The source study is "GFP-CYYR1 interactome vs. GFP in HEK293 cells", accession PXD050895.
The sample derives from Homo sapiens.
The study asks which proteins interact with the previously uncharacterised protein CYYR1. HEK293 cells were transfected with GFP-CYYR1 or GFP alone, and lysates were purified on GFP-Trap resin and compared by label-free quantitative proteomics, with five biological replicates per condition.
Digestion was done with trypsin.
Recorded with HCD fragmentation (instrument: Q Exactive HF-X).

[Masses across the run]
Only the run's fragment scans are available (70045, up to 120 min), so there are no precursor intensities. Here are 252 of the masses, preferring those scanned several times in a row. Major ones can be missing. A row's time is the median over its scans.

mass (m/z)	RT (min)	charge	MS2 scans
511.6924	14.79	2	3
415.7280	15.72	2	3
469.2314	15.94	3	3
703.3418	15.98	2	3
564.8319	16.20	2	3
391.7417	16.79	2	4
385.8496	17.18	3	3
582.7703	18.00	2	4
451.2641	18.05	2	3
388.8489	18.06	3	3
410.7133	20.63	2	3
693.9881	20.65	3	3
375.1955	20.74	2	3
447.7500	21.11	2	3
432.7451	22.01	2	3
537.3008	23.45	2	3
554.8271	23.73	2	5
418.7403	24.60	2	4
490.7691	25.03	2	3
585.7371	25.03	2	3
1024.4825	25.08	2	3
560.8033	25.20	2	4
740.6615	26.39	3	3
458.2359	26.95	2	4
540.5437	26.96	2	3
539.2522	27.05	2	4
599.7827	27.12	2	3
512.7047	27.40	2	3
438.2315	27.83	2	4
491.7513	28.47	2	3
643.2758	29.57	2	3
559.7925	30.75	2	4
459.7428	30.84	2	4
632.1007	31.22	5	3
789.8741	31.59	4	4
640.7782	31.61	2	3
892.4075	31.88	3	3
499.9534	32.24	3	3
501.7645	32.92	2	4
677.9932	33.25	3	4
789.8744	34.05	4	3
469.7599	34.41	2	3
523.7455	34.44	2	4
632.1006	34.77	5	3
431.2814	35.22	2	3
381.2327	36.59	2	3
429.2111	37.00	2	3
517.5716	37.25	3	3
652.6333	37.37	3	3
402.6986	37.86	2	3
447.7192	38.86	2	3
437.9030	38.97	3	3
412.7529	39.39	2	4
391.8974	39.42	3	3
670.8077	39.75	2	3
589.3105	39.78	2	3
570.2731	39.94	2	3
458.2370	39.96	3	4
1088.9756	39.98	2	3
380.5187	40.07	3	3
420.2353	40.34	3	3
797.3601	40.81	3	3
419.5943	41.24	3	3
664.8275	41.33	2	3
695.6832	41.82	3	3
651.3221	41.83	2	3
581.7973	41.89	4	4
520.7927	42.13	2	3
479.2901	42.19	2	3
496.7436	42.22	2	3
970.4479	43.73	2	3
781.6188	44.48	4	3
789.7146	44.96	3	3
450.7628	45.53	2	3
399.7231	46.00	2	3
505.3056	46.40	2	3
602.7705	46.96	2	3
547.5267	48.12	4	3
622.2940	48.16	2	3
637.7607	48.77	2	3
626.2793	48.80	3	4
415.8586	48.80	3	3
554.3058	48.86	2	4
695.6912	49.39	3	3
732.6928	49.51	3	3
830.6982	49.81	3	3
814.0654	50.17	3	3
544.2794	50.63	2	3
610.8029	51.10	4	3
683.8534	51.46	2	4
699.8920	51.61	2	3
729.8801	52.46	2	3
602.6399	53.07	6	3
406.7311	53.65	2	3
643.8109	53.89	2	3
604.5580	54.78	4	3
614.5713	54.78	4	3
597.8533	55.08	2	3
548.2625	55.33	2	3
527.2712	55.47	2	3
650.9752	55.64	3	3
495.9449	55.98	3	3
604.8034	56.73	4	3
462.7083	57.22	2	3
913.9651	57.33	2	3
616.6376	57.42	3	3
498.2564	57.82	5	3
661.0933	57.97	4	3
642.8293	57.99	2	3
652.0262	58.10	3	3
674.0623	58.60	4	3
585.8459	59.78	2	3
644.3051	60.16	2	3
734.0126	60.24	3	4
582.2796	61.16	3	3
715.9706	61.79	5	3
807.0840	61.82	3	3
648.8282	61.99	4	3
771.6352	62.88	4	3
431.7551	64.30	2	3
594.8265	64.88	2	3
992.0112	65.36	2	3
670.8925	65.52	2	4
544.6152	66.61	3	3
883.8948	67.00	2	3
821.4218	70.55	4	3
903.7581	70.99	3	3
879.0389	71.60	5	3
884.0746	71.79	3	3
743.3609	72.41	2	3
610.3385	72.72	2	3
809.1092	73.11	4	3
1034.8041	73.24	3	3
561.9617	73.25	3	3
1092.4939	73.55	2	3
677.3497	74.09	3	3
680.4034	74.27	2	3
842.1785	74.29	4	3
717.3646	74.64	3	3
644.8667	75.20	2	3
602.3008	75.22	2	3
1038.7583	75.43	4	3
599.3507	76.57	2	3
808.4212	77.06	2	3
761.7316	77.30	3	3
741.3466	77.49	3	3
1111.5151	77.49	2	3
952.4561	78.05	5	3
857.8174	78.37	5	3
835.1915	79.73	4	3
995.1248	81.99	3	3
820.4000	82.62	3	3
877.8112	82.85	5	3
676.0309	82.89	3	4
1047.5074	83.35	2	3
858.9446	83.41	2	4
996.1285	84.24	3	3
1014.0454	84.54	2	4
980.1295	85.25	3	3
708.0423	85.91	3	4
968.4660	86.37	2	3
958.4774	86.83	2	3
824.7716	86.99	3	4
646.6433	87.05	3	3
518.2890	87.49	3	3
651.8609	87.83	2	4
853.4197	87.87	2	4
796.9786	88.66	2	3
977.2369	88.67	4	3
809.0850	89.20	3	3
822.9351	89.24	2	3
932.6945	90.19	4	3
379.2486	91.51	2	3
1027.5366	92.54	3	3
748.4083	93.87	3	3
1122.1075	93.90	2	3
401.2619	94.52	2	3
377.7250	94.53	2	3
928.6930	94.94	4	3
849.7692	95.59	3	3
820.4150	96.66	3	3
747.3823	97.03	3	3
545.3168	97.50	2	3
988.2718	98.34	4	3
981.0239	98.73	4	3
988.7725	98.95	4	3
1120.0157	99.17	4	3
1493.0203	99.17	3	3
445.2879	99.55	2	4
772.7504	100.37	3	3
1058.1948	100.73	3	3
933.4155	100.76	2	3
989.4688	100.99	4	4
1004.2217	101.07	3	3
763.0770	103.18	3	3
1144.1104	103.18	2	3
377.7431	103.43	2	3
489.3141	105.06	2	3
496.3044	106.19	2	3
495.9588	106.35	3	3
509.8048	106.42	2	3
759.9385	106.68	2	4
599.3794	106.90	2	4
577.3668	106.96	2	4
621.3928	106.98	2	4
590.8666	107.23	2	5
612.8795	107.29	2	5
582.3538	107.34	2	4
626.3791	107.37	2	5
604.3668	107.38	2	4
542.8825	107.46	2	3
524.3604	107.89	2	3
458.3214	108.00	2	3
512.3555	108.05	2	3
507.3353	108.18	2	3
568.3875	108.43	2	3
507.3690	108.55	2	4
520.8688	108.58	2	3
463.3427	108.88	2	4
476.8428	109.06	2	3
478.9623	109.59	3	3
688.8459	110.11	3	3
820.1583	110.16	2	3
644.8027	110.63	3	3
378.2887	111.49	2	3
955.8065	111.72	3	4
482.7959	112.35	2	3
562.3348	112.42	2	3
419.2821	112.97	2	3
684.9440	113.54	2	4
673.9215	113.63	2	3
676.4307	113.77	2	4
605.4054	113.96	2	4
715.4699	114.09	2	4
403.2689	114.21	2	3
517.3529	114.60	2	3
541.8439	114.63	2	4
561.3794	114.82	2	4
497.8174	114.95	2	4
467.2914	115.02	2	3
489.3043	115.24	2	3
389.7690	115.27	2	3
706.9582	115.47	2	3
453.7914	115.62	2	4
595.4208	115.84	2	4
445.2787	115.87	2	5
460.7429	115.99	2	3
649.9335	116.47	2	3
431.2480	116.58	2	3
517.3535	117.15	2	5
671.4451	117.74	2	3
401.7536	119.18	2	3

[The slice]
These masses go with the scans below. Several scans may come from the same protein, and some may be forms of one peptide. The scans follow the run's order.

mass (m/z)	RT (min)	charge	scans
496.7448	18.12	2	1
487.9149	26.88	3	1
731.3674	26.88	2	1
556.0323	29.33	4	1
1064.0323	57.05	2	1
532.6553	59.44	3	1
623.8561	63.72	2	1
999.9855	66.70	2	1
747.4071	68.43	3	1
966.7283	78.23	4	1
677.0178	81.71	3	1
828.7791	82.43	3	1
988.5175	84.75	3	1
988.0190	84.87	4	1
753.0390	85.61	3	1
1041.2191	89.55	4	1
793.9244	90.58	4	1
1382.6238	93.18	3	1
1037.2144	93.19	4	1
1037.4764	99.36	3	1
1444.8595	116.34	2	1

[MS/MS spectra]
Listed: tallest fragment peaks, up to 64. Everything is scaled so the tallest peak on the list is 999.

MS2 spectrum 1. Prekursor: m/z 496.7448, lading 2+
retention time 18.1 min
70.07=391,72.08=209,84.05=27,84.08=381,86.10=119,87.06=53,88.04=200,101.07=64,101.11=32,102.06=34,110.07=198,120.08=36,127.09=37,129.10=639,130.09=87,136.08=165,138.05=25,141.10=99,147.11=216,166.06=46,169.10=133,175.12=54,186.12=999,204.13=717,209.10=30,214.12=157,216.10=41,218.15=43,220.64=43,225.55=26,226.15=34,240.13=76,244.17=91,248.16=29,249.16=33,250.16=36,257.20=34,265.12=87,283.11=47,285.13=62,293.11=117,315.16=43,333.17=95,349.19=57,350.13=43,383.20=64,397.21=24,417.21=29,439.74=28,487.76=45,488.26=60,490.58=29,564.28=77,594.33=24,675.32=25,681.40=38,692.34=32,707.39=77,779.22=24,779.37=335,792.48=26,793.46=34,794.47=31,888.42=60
Labelled peaks: 186.12 [a_2] | 129.10 [y_1-H2O] | 84.08 [imm. K-NH3] | 779.37 [y_7] | 147.11 [y_1] | 72.08 [imm. V] | 214.12 [b_2] | 130.09 [y_1-NH3] | 564.28 [y_5] | 101.07 [imm. Q] | 349.19 [y_3] | 87.06 [a_1] | 315.16 [internal VSQ] | 218.15 [y_2] | 101.11 [imm. K] | 692.34 [y_6] | 84.05 [imm. Q-NH3] | 675.32 [y_6-NH3]
Best match: NVSQSQMAK
Reliability: almost certain
Other contenders: none found

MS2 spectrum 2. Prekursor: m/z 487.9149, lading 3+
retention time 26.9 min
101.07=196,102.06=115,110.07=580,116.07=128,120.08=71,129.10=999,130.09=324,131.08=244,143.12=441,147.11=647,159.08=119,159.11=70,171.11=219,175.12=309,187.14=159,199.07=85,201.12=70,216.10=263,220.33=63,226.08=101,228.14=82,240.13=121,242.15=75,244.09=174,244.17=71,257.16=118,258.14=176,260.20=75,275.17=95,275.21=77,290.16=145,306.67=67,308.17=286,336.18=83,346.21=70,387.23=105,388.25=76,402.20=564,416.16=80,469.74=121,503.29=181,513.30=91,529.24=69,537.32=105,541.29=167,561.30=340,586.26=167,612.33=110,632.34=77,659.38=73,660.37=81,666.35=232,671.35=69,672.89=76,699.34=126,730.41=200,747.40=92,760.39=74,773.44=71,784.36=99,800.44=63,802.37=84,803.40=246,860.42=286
Labelled peaks: 129.10 [y_1-H2O] | 147.11 [y_1] | 561.30 [y_5] | 130.09 [y_1-NH3] | 101.07 [imm. Q] | 258.14 [y_2-NH3] | 541.29 [b_5] | 612.33 [b_6] | 784.36 [b_8-H2O] | 275.17 [y_2] | 747.40 [y_7] | 513.30 [a_5] | 802.37 [b_8] | 228.14 [internal GVA] | 660.37 [y_6] | 346.21 [y_3] | 306.67 [b_6^2+]
Best match: MRPGVACSVSQAQK
Reliability: almost certain
Other contenders: none found

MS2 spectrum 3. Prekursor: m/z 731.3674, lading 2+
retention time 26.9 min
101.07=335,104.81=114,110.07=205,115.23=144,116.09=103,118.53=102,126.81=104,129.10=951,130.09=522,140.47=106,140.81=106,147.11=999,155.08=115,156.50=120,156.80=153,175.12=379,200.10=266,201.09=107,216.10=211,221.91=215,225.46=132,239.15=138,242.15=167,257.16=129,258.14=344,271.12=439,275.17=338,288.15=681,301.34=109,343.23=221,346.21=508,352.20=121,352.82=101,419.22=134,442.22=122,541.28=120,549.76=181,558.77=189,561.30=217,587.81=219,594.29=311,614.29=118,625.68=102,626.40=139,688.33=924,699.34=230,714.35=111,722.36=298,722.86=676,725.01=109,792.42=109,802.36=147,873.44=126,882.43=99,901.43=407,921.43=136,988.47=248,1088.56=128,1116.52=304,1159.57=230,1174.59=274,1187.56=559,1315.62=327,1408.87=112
Same neutral mass as scan 2, in a different charge state and at about the same time. The peaks in common include that scan's b_8, y_1, y_2, y_3 and y_5.
Labelled peaks: 147.11 [y_1] | 129.10 [y_1-H2O] | 288.15 [b_2] | 722.86 [parent-NH3^2+] | 1187.56 [b_12] | 130.09 [y_1-NH3] | 346.21 [y_3] | 271.12 [b_2-NH3] | 901.43 [b_9] | 258.14 [y_2-NH3] | 275.17 [y_2] | 101.07 [imm. Q] | 1315.62 [b_13] | 594.29 [b_12^2+] | 1116.52 [b_11] | 722.36 [parent-H2O^2+] | 1174.59 [y_12] | 200.10 [internal QA] | 988.47 [b_10] | 1159.57 [a_12] | 561.30 [y_5] | 216.10 [internal SQ] | 558.77 [b_11^2+] | 549.76 [b_11-H2O^2+] | 802.36 [b_8] | 257.16 [y_2-H2O] | 873.44 [a_9] | 442.22 [b_4] | 155.08 [internal PG]
Best match: MRPGVACSVSQAQK
Reliability: almost certain
Other contenders: none found

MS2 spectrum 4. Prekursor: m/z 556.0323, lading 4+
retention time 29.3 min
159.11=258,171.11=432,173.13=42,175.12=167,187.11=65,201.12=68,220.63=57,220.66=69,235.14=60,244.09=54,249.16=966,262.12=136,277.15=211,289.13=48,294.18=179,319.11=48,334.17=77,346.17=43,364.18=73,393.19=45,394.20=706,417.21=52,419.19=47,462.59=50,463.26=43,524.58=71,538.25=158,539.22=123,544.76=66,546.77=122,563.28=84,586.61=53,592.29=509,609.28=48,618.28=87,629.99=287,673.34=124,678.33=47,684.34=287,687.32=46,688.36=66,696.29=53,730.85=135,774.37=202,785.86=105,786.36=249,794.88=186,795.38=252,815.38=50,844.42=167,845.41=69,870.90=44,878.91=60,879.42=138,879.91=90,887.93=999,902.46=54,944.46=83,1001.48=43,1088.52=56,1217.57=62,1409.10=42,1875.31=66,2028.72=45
Labelled peaks: 887.93 [y_17^2+] | 249.16 [internal YI-CO] | 592.29 [y_17^3+] | 171.11 [b_2] | 684.34 [y_19^3+] | 629.99 [y_18^3+] | 159.11 [internal SV-CO] | 795.38 [y_15^2+ iso1] | 786.36 [y_15-NH3^2+] | 277.15 [internal YI] | 774.37 [y_8] | 794.88 [y_15^2+] | 844.42 [y_16^2+] | 879.42 [y_17-NH3^2+] | 730.85 [y_14^2+] | 673.34 [y_13^2+] | 785.86 [y_15-H2O^2+] | 618.28 [y_6] | 563.28 [y_16^3+] | 944.46 [y_18^2+] | 334.17 [b_3] | 364.18 [internal YIS] | 201.12 [internal IS] | 544.76 [y_11^2+] | 187.11 [internal SV] | 1217.57 [y_12] | 878.91 [y_17-H2O^2+] | 1088.52 [y_11] | 244.09 [internal QD] | 902.46 [y_9] | 609.28 [y_12^2+] | 346.17 [internal YIS-H2O] | 173.13 [internal IS-CO]
Best match: AVYISVQDKEGEKGVNNGGEK
Reliability: almost certain
Other contenders: none found

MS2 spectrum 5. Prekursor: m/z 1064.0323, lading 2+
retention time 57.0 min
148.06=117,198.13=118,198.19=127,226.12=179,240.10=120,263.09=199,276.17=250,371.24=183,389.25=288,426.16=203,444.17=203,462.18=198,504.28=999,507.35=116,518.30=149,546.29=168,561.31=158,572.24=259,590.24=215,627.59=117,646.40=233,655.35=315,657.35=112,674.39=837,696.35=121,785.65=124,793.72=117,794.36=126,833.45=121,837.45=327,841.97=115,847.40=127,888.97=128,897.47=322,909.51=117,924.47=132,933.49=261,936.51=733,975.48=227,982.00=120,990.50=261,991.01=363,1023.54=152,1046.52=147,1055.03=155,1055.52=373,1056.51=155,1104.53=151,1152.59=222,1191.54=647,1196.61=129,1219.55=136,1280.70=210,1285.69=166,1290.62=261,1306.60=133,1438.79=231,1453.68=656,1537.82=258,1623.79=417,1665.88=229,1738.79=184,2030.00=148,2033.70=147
Labelled peaks: 504.28 [b_4] | 674.39 [b_6] | 936.51 [b_8] | 1453.68 [y_13] | 1191.54 [y_11] | 1623.79 [y_15] | 1055.52 [parent-NH3^2+] | 991.01 [b_18^2+ iso1] | 837.45 [b_7] | 897.47 [b_16^2+] | 389.25 [b_3] | 1290.62 [y_12] | 990.50 [b_18^2+] | 572.24 [y_5-H2O] | 1537.82 [b_14] | 276.17 [b_2] | 646.40 [a_6] | 1665.88 [b_15] | 975.48 [y_9] | 1152.59 [b_10] | 590.24 [y_5] | 1280.70 [b_11] | 444.17 [y_4-H2O] | 263.09 [y_2] | 462.18 [y_4] | 1738.79 [y_16] | 371.24 [b_3-H2O] | 561.31 [b_5] | 1055.03 [parent-H2O^2+] | 1023.54 [b_9] | 1104.53 [y_10] | 924.47 [b_17-NH3^2+] | 888.97 [b_16-NH3^2+] | 833.45 [b_15^2+] | 982.00 [b_18-NH3^2+] | 148.06 [y_1] | 657.35 [b_6-NH3]
Best match: KFLDGIYVSEKGTVQQADE
Reliability: almost certain
Other contenders: none found

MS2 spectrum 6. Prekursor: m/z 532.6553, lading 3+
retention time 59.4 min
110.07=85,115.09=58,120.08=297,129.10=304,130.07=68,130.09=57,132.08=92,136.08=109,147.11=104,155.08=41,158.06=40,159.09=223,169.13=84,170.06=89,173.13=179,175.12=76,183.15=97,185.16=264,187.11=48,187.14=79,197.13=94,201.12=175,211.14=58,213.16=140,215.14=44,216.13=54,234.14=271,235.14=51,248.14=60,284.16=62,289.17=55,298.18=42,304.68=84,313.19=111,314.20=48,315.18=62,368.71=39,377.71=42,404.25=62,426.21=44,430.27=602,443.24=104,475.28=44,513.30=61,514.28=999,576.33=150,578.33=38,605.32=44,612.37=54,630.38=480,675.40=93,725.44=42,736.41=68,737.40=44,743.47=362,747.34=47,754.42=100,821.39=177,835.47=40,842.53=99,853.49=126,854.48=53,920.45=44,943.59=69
Labelled peaks: 514.28 [y_5-NH3] | 430.27 [y_4] | 630.38 [y_6] | 743.47 [y_7] | 129.10 [y_1-H2O] | 234.14 [y_2] | 185.16 [internal VI-CO] | 159.09 [imm. W] | 173.13 [internal TV-CO] | 201.12 [internal TV] | 213.16 [internal VI] | 853.49 [b_7] | 147.11 [y_1] | 443.24 [b_3] | 754.42 [b_6] | 842.53 [y_8] | 183.15 [internal PL-CO] | 197.13 [internal PV] | 169.13 [internal PV-CO] | 187.14 [internal LT-CO] | 943.59 [y_9] | 736.41 [b_6-H2O] | 284.16 [internal PVS] | 315.18 [b_2] | 513.30 [y_5-H2O] | 211.14 [internal PL] | 130.09 [y_1-NH3] | 612.37 [y_6-H2O] | 216.13 [y_2-H2O] | 187.11 [internal VS] | 314.20 [internal LTV] | 215.14 [internal LT] | 737.40 [b_6-NH3] | 426.21 [b_3-NH3] | 377.71 [b_6^2+] | 298.18 [internal VTP] | 835.47 [b_7-H2O] | 368.71 [b_6-H2O^2+]
Best match: WKQPLTVIVTPVSK
Reliability: almost certain
Other contenders: none found

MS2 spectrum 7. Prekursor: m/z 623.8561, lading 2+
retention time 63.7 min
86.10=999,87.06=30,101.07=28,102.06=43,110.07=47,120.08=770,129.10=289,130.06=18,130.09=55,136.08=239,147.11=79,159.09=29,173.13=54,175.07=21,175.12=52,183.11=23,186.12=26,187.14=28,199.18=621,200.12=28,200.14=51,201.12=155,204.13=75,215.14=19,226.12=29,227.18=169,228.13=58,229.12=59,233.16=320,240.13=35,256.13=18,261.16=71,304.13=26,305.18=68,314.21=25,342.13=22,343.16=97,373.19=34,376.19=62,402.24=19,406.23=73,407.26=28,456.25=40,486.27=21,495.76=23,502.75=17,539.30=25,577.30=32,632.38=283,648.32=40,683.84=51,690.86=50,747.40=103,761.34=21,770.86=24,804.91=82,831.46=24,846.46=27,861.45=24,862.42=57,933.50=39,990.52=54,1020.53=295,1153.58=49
Labelled peaks: 86.10 [imm. L/I] | 120.08 [imm. F] | 199.18 [a_2] | 1020.53 [y_9] | 129.10 [y_1-H2O] | 632.38 [y_5] | 227.18 [b_2] | 201.12 [internal IS] | 747.40 [y_6] | 147.11 [y_1] | 130.09 [y_1-NH3] | 173.13 [internal IS-CO] | 933.50 [y_8] | 373.19 [internal PQF] | 226.12 [internal PQ] | 101.07 [imm. Q] | 407.26 [y_3] | 846.46 [y_7] | 314.21 [b_3] | 183.11 [internal IS-H2O] | 175.07 [internal SS] | 486.27 [internal PQFL]
Best match: LISSVDPQFLK
Reliability: almost certain
Other contenders: none found
Probable second peptide in the scan: FLDINLYKDNNITTGK/3 at m/z 623.66, with 204.13 [y_2] | 261.16 [b_2] | 305.18 [y_3] | 376.19 [b_3] | 406.23 [y_4] | 862.42 [y_8] | 990.52 [y_9] | 1153.58 [y_10]

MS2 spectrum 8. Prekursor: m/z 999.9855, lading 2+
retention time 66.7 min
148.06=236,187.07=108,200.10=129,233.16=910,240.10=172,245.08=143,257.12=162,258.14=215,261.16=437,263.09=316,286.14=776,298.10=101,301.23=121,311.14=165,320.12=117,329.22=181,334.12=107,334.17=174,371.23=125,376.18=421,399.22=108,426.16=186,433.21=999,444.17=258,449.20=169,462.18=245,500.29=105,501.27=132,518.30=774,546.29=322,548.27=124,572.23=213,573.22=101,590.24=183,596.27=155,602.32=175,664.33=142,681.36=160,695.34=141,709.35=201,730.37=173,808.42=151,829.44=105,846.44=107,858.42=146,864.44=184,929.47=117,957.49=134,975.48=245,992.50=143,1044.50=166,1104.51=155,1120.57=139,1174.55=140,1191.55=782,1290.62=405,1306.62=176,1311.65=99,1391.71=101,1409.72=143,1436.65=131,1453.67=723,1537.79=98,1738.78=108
Relative to scan 5, the neutral mass is about 128.09 Da lighter. Recurring here: that scan's y_2, y_4, y_5, y_9, y_10, y_11, y_12 and y_13. Shifted by that mass: that scan's b_3 to 261.16 (b_2 here), b_4 to 376.18 (b_3 here), b_5 to 433.21 (b_4 here), b_6 to 546.29 (b_5 here), b_7 to 709.35 (b_6 here).
Labelled peaks: 433.21 [b_4] | 233.16 [a_2] | 1191.55 [y_11] | 286.14 [internal LDG] | 518.30 [a_5] | 1453.67 [y_13] | 261.16 [b_2] | 376.18 [b_3] | 1290.62 [y_12] | 546.29 [b_5] | 263.09 [y_2] | 444.17 [y_4-H2O] | 975.48 [y_9] | 462.18 [y_4] | 148.06 [y_1] | 258.14 [internal EK] | 572.23 [y_5-H2O] | 709.35 [b_6] | 590.24 [y_5] | 334.17 [internal GIY] | 449.20 [internal DGIY] | 257.12 [internal QQ] | 681.36 [a_6] | 596.27 [y_11^2+] | 1104.51 [y_10] | 808.42 [b_7] | 245.08 [y_2-H2O] | 1409.72 [b_13] | 1436.65 [y_13-NH3] | 200.10 [internal QA] | 187.07 [internal AD] | 399.22 [internal LDGI] | 334.12 [y_3] | 573.22 [y_5-NH3] | 1391.71 [b_13-H2O] | 1537.79 [b_14]
Best match: FLDGIYVSEKGTVQQADE
Reliability: almost certain
Other contenders: none found

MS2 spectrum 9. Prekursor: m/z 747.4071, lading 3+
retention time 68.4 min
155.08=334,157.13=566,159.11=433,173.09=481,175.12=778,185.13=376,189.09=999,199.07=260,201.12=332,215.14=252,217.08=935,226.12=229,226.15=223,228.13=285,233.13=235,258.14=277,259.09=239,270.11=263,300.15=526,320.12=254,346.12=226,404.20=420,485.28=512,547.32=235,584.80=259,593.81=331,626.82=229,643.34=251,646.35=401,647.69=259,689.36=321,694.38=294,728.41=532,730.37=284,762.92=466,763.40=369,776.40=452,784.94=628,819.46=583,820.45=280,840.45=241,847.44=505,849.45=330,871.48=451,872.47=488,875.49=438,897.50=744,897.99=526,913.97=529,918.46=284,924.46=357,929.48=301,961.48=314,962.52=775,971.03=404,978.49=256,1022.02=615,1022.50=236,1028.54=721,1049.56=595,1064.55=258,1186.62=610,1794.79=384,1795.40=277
Labelled peaks: 175.12 [y_1] | 962.52 [y_18-NH3^2+] | 897.50 [y_17^2+] | 1028.54 [y_19^2+] | 819.46 [y_15^2+] | 157.13 [a_2] | 300.15 [b_3] | 897.99 [b_17^2+] | 847.44 [b_16^2+] | 762.92 [y_14^2+] | 875.49 [y_9] | 971.03 [y_18^2+] | 185.13 [b_2] | 694.38 [y_13^2+] | 258.14 [internal LSG] | 647.69 [y_18^3+] | 320.12 [internal DFG] | 547.32 [y_5] | 626.82 [b_11^2+]
Best match: LADFGVLHRNELSGALTGLTR
Reliability: almost certain
Other contenders: none found

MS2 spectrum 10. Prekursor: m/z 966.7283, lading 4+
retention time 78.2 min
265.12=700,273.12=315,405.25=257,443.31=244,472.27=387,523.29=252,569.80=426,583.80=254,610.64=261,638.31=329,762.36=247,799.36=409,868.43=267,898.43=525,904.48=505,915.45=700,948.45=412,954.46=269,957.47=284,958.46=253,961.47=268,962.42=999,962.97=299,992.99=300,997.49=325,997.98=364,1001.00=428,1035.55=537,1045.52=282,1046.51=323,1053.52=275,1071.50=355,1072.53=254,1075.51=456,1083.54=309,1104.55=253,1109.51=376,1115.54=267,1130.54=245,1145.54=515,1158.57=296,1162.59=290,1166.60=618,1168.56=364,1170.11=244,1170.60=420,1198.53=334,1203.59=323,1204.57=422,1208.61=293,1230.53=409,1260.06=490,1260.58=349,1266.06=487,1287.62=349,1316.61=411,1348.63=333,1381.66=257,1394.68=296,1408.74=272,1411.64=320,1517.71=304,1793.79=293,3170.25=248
Labelled peaks: 962.42 [y_7] | 1166.60 [b_10] | 1035.55 [b_19^2+] | 898.43 [y_7-CH4SO] | 1075.51 [y_8] | 948.45 [y_24^3+] | 799.36 [y_6] | 1348.63 [y_23^2+] | 1203.59 [y_9] | 405.25 [b_3] | 583.80 [b_10^2+] | 523.29 [y_4]
Best match: KYLKPSGNMFPTIGDVHLAPFTDEQLYM(+15.99)EQFTK with an M+2 precursor
Reliability: more likely than not
Other contenders: KYLKPSGNMFPTIGDVHLAPFTDEQ(+0.98)LYM(+15.99)EQFTK with an M+1 precursor (less likely)

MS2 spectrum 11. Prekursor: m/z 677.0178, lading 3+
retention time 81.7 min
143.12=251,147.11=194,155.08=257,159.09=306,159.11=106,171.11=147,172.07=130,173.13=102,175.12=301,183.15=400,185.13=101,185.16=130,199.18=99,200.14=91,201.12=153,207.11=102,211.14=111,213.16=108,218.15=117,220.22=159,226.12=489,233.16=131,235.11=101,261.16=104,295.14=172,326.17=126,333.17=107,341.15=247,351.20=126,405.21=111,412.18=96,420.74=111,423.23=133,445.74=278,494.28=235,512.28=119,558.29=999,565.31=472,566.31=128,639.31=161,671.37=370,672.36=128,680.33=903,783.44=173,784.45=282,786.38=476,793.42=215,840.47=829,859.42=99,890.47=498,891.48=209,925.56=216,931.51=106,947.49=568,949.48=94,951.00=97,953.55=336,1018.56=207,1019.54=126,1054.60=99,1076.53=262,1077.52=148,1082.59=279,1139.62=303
Labelled peaks: 558.29 [y_5] | 786.38 [b_6] | 671.37 [y_6] | 784.45 [y_7] | 341.15 [internal PQD] | 1018.56 [y_9] | 147.11 [y_1] | 639.31 [b_5] | 201.12 [y_2-NH3] | 218.15 [y_2] | 405.21 [b_3] | 333.17 [y_3] | 931.51 [y_8] | 412.18 [internal PQDA] | 200.14 [y_2-H2O]
Best match: KEFSFFPQSFILPQDAK
Reliability: almost certain
Other contenders: none found

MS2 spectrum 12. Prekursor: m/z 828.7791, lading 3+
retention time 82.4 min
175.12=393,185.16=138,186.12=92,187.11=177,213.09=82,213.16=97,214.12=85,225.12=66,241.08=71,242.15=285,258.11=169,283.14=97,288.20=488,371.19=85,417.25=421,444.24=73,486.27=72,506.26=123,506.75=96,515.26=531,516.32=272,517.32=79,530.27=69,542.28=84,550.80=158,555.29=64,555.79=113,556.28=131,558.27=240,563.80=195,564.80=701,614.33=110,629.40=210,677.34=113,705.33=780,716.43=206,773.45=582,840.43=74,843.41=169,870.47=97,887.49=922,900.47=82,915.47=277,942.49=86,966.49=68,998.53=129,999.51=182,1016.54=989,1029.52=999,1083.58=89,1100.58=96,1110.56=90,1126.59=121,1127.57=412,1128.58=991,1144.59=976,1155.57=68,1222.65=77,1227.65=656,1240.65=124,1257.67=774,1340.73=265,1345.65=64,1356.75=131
Labelled peaks: 1029.52 [b_9] | 1128.58 [b_10] | 1016.54 [y_9] | 1144.59 [y_10] | 887.49 [y_8] | 705.33 [b_6] | 1257.67 [y_11] | 564.80 [b_10^2+] | 1227.65 [b_11] | 773.45 [y_7] | 515.26 [b_9^2+] | 288.20 [y_2] | 417.25 [y_3] | 1127.57 [y_10-NH3] | 175.12 [y_1] | 242.15 [internal IQ] | 915.47 [b_8] | 1340.73 [b_12] | 558.27 [b_5] | 629.40 [y_5] | 716.43 [y_6] | 563.80 [y_10-H2O^2+] | 999.51 [y_9-NH3] | 187.11 [b_2] | 258.11 [internal QE] | 185.16 [internal VI-CO] | 1356.75 [y_12] | 556.28 [b_10-NH3^2+] | 998.53 [y_9-H2O] | 1240.65 [y_11-NH3] | 506.26 [b_9-H2O^2+] | 1126.59 [y_10-H2O] | 555.79 [b_10-H2O^2+] | 677.34 [a_6] | 614.33 [b_11^2+] | 213.16 [internal VI] | 870.47 [y_8-NH3] | 506.75 [b_9-NH3^2+] | 1100.58 [a_10] | 186.12 [internal NV-CO] | 214.12 [internal NV] | 371.19 [internal IQE] | 530.27 [a_5]
Best match: SVYAHFPINVVIQENGSLVEIR
Reliability: almost certain
Other contenders: none found

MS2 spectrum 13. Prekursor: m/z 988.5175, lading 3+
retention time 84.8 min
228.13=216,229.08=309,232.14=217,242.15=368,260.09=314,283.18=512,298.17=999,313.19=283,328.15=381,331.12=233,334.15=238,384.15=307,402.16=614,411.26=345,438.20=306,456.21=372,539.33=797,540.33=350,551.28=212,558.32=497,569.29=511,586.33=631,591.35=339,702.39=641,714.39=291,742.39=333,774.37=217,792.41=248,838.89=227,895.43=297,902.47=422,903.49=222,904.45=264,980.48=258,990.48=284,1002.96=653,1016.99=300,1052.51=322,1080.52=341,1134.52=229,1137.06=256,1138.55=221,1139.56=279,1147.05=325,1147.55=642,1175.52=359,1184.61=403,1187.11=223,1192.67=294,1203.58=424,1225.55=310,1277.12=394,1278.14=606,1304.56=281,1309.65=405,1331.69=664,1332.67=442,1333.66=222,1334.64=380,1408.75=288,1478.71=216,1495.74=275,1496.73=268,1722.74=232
Labelled peaks: 298.17 [b_3] | 1147.55 [y_20^2+ iso1] | 702.39 [y_6-NH3] | 558.32 [b_5] | 1203.58 [y_21^2+] | 1277.12 [y_22^2+] | 540.33 [b_5-H2O] | 411.26 [b_4] | 591.35 [y_5] | 1147.05 [y_20^2+] | 1192.67 [y_10] | 1495.74 [b_14] | 792.41 [y_13^2+] | 1187.11 [b_21^2+] | 1333.66 [y_23^2+] | 1138.55 [y_20-NH3^2+]
Best match: SPIIFIGTGEHIDDFEPFKTQPFISK
Reliability: highly likely
Other contenders: none found

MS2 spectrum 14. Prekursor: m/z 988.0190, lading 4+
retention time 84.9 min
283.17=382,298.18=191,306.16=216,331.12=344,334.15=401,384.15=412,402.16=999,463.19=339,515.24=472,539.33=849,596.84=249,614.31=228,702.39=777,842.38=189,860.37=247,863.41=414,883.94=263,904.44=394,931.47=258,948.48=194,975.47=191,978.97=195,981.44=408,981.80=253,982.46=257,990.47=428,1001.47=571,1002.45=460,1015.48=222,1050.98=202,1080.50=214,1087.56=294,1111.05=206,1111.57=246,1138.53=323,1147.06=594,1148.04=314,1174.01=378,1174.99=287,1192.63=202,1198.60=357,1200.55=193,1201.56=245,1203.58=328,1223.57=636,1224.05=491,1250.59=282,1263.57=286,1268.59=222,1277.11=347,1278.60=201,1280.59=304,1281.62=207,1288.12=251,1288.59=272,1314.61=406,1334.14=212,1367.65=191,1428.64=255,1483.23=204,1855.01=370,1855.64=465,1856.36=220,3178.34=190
Labelled peaks: 702.39 [y_6-NH3] | 1147.06 [y_20^2+] | 1277.11 [y_22^2+] | 1203.58 [y_21^2+] | 1138.53 [y_20-NH3^2+] | 596.84 [y_10^2+]
Best match: GGGALSAVAATKSPIIFIGTGEHIDDFEPFKTQPFISK with an M+2 precursor
Reliability: about even
Other contenders: none found

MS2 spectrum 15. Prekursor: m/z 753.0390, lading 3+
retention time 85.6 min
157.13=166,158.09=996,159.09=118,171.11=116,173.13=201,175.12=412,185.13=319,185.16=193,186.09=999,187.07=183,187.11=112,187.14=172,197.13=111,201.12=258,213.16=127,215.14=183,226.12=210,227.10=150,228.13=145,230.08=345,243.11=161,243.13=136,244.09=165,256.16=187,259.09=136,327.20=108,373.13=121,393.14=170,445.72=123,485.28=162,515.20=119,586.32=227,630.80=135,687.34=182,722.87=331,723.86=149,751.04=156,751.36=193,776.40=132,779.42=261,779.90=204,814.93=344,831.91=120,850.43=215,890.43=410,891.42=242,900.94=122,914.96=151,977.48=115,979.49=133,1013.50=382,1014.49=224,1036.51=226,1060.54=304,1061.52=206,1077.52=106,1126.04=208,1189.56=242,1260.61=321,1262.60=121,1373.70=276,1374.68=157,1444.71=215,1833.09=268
Labelled peaks: 186.09 [b_2] | 158.09 [a_2] | 175.12 [y_1] | 890.43 [y_8] | 814.93 [y_16^2+] | 722.87 [y_14^2+] | 1260.61 [y_12] | 185.13 [internal AL] | 1060.54 [y_10] | 1373.70 [y_13] | 779.42 [y_15^2+] | 1189.56 [y_11] | 1036.51 [y_21^2+] | 1444.71 [y_14] | 850.43 [y_17^2+] | 256.16 [internal AAL] | 187.07 [internal GE] | 687.34 [y_13^2+] | 157.13 [internal AL-CO] | 244.09 [internal GGE] | 243.11 [b_3] | 914.96 [y_18^2+] | 630.80 [y_12^2+] | 979.49 [y_19^2+] | 445.72 [y_8^2+] | 373.13 [internal GGEE] | 171.11 [internal GL] | 327.20 [internal AALA]
Best match: NAGGEEAALALAEGLHCGSALFR
Reliability: almost certain
Other contenders: none found

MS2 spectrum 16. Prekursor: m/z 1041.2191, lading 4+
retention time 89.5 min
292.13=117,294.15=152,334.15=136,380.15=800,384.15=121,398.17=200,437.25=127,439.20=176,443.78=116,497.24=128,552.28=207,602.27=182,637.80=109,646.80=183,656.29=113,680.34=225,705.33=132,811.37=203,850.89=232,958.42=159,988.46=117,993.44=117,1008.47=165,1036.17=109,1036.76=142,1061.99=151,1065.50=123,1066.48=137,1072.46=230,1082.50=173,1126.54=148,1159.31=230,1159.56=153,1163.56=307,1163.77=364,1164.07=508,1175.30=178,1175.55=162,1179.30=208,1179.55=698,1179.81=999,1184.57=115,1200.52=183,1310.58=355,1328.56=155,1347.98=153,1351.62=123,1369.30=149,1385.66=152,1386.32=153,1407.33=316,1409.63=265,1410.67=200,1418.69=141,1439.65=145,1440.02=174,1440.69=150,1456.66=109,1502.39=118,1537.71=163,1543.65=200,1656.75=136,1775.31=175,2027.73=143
Labelled peaks: 1310.58 [b_12] | 1409.63 [b_13] | 850.89 [b_15^2+] | 1072.46 [y_8] | 680.34 [y_5] | 552.28 [y_4] | 811.37 [y_6] | 1543.65 [y_12] | 1200.52 [y_9] | 646.80 [b_12-H2O^2+] | 439.20 [internal QYF] | 1537.71 [b_14] | 958.42 [y_7] | 1328.56 [y_10] | 1061.99 [b_18^2+] | 1656.75 [y_13] | 705.33 [b_13^2+] | 497.24 [internal YGYL] | 437.25 [y_3] | 1065.50 [b_9] | 988.46 [b_17^2+]
Best match: SVFSERTEESSAVQYFQFYGYLSQQQNM(+15.99)MQDYVR
Reliability: highly likely
Other contenders: none found

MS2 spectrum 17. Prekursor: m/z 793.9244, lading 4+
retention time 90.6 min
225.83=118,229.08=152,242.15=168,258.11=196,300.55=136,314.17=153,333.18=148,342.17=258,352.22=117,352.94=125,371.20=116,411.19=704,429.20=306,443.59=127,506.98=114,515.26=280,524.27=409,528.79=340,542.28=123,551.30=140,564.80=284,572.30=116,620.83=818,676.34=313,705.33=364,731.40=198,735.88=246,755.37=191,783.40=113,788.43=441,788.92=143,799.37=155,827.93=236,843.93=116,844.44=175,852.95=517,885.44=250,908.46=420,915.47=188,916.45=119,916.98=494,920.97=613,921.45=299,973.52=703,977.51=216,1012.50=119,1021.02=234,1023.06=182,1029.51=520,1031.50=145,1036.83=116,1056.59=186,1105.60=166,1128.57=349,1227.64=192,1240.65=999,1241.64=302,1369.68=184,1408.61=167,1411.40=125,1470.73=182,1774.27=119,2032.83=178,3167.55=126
Relative to scan 12, the neutral mass is about 688.35 Da heavier. Shared peaks include that scan's b_6, b_8, b_9, b_9^2+, b_10, b_10^2+ and b_11. Moved by the same mass: scan 12's y_3 to 1105.60 (y_9 here).
Labelled peaks: 973.52 [y_17^2+] | 1029.51 [b_9] | 852.95 [y_15^2+] | 916.98 [y_16^2+] | 788.43 [y_14^2+] | 908.46 [y_16-NH3^2+] | 705.33 [b_6] | 1128.57 [b_10] | 564.80 [b_10^2+] | 515.26 [b_9^2+] | 731.40 [y_13^2+] | 1227.64 [b_11] | 915.47 [b_8] | 1023.06 [y_18^2+] | 844.44 [y_15-NH3^2+] | 1105.60 [y_9] | 333.18 [y_3] | 1012.50 [b_9-NH3]
Best match: SVYAHFPINVVIQENGSLVEIRNFLGEK
Reliability: highly likely
Other contenders: none found

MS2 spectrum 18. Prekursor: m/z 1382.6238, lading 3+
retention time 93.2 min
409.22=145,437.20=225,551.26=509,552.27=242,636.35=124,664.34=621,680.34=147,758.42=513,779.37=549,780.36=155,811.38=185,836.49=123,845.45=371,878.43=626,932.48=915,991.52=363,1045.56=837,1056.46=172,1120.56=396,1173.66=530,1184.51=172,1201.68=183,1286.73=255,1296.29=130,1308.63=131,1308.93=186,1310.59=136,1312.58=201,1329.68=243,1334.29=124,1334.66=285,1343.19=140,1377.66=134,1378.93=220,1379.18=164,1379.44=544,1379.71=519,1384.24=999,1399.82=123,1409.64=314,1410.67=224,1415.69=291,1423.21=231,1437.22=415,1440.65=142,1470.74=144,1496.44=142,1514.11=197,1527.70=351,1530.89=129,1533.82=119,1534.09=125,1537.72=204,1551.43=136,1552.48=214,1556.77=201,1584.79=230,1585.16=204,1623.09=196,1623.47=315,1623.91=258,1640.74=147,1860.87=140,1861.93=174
Relative to scan 16, the neutral mass is about 16.00 Da lighter. Recurring here: scan 16's b_12, b_13, b_14, y_4, y_5 and y_6. Moved by the same mass: that scan's y_8 to 1056.46, y_9 to 1184.51, y_10 to 1312.58, y_13 to 1640.74.
Labelled peaks: 1527.70 [y_12] | 1409.64 [b_13] | 552.27 [y_4] | 1537.72 [b_14] | 1312.58 [y_10] | 811.38 [y_6] | 1184.51 [y_9] | 1056.46 [y_8] | 680.34 [y_5] | 1640.74 [y_13] | 1440.65 [y_11] | 1860.87 [y_15] | 1310.59 [b_12]
Best match: SVFSERTEESSAVQYFQFYGYLSQQQNMMQDYVR
Reliability: highly likely
Other contenders: none found

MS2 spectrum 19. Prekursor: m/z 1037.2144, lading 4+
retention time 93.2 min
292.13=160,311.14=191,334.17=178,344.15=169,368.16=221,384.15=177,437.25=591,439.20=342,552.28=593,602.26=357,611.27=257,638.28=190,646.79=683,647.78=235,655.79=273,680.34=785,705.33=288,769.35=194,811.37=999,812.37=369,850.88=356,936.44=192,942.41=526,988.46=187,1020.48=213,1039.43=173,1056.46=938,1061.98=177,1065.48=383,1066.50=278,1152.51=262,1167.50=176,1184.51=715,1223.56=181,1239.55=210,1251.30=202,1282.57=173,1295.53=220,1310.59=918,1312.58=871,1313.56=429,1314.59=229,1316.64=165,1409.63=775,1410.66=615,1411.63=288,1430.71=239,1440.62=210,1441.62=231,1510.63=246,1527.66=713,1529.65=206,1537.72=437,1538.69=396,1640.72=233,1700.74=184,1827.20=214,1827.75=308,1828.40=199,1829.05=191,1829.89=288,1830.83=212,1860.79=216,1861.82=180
The same neutral mass as scan 18, at another charge and at about the same time. Recurring here: scan 18's y_4, y_5, y_6, y_8, y_9, y_10, y_11 and y_13.
Labelled peaks: 811.37 [y_6] | 1056.46 [y_8] | 1310.59 [b_12] | 1312.58 [y_10] | 680.34 [y_5] | 1409.63 [b_13] | 1184.51 [y_9] | 1527.66 [y_12] | 646.79 [b_12-H2O^2+] | 552.28 [y_4] | 437.25 [y_3] | 942.41 [y_7] | 1537.72 [b_14] | 1065.48 [b_9] | 812.37 [y_13-NH3^2+] | 850.88 [b_15^2+] | 439.20 [internal QYF] | 705.33 [b_13^2+] | 655.79 [b_12^2+] | 1152.51 [b_10] | 611.27 [b_11-H2O^2+] | 1510.63 [y_12-NH3] | 647.78 [y_10-H2O^2+] | 1640.72 [y_13] | 1441.62 [y_11 iso1] | 368.16 [internal FYG] | 1295.53 [y_10-NH3] | 1830.83 [b_16-NH3] | 1440.62 [y_11] | 1239.55 [b_11] | 769.35 [b_14^2+] | 936.44 [b_8] | 311.14 [internal YF] | 988.46 [b_17^2+] | 1223.56 [y_19^2+] | 334.17 [b_3] | 384.15 [internal YGY] | 1061.98 [b_18^2+] | 1167.50 [y_9-NH3] | 1039.43 [y_8-NH3] | 344.15 [internal SQQ] | 292.13 [internal QY]
Best match: SVFSERTEESSAVQYFQFYGYLSQQQNMMQDYVR
Reliability: highly likely
Other contenders: none found

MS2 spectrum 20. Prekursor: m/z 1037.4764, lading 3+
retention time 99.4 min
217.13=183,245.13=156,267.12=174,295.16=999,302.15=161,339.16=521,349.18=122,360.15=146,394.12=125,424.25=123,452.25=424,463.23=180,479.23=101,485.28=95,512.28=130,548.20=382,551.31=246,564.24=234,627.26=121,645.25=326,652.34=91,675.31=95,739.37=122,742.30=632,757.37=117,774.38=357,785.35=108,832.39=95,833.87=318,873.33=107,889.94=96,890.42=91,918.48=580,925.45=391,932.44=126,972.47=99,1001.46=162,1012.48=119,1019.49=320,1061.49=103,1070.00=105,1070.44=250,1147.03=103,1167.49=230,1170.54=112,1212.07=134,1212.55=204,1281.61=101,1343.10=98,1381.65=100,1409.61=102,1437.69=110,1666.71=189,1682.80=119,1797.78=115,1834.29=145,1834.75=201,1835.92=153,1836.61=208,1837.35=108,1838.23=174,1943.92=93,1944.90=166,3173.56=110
Labelled peaks: 295.16 [y_2] | 339.16 [internal SPPG] | 548.20 [internal PGYDD] | 774.38 [b_7] | 645.25 [internal PPGYDD] | 1019.49 [b_10] | 1070.44 [y_9] | 564.24 [b_5] | 1167.49 [y_10] | 463.23 [internal PDHL] | 1001.46 [b_10-H2O] | 302.15 [internal PFG] | 360.15 [b_3] | 932.44 [b_9] | 394.12 [internal YDD] | 349.18 [internal PPGP] | 1012.48 [b_20-NH3^2+] | 972.47 [b_19^2+] | 1343.10 [b_26^2+] | 1943.92 [b_19]
Best match: FDPFGPIGTSPPGPNPDHLPPPGYDDMYL
Reliability: highly likely
Other contenders: none found

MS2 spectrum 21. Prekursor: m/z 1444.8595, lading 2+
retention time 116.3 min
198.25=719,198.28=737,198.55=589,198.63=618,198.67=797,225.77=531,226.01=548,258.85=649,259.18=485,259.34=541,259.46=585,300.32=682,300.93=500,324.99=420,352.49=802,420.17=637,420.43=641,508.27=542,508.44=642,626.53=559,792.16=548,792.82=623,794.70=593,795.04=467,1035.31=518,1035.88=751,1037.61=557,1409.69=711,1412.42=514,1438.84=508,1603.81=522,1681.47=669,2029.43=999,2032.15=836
Labelled peaks: 1037.61 [y_9]
Best match: RALLIGSLLGSVGASLLMVLVPPVDKNR
Reliability: less likely
Other contenders: none found

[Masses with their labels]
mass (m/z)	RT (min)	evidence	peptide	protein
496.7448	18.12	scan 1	NVSQSQMAK	SRP54
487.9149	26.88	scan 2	MRPGVACSVSQAQK	RPL9
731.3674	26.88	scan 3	MRPGVACSVSQAQK	RPL9
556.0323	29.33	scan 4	AVYISVQDKEGEKGVNNGGEK	PBDC1
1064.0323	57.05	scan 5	KFLDGIYVSEKGTVQQADE	RPL9
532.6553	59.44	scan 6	WKQPLTVIVTPVSK	ITCH
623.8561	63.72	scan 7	LISSVDPQFLK	PBDC1
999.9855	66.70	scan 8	FLDGIYVSEKGTVQQADE	RPL9
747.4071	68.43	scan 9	LADFGVLHRNELSGALTGLTR	TARS1
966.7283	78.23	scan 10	KYLKPSGNMFPTIGDVHLAPFTDEQLYM(+15.99)EQFTK with an M+2 precursor (uncertain)	CARM1
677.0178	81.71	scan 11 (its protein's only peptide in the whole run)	KEFSFFPQSFILPQDAK	TTLL4 (rests on one peptide)
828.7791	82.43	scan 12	SVYAHFPINVVIQENGSLVEIR	RPL9
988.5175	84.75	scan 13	SPIIFIGTGEHIDDFEPFKTQPFISK	SRP54
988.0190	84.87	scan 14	GGGALSAVAATKSPIIFIGTGEHIDDFEPFKTQPFISK with an M+2 precursor (uncertain)	SRP54, if the peptide is right
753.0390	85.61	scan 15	NAGGEEAALALAEGLHCGSALFR	DOHH
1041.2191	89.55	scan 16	SVFSERTEESSAVQYFQFYGYLSQQQNM(+15.99)MQDYVR	CARM1
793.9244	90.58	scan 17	SVYAHFPINVVIQENGSLVEIRNFLGEK	RPL9
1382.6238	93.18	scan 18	SVFSERTEESSAVQYFQFYGYLSQQQNMMQDYVR	CARM1
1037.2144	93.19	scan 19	SVFSERTEESSAVQYFQFYGYLSQQQNMMQDYVR	CARM1
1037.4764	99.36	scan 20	FDPFGPIGTSPPGPNPDHLPPPGYDDMYL	PSMF1
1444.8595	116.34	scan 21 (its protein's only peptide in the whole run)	RALLIGSLLGSVGASLLMVLVPPVDKNR (only a guess)	MFSD6L, if the peptide is right (rests on one peptide)

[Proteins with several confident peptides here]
- Scans 1 and 13: 2 peptides of Signal recognition particle subunit SRP54 (SRP54, P61011). These scans cover residues 268-293 and 449-457 of its 504 residues. Scan 14 may belong here too.
- Scans 2, 3, 5, 8, 12 and 17: 5 peptides of Large ribosomal subunit protein uL6 (RPL9, P32969). These scans cover residues 94-121, 128-141 and 174-192 of its 192 residues.
- Scans 4 and 7: 2 peptides of Protein PBDC1 (PBDC1, Q9BVG4). These scans cover residues 53-63 and 157-177 of its 233 residues.
- Scans 10, 16, 18 and 19: 2 peptides of Histone-arginine methyltransferase CARM1 (CARM1, Q86X55). These scans cover residues 135-168 and 277-309 of its 608 residues.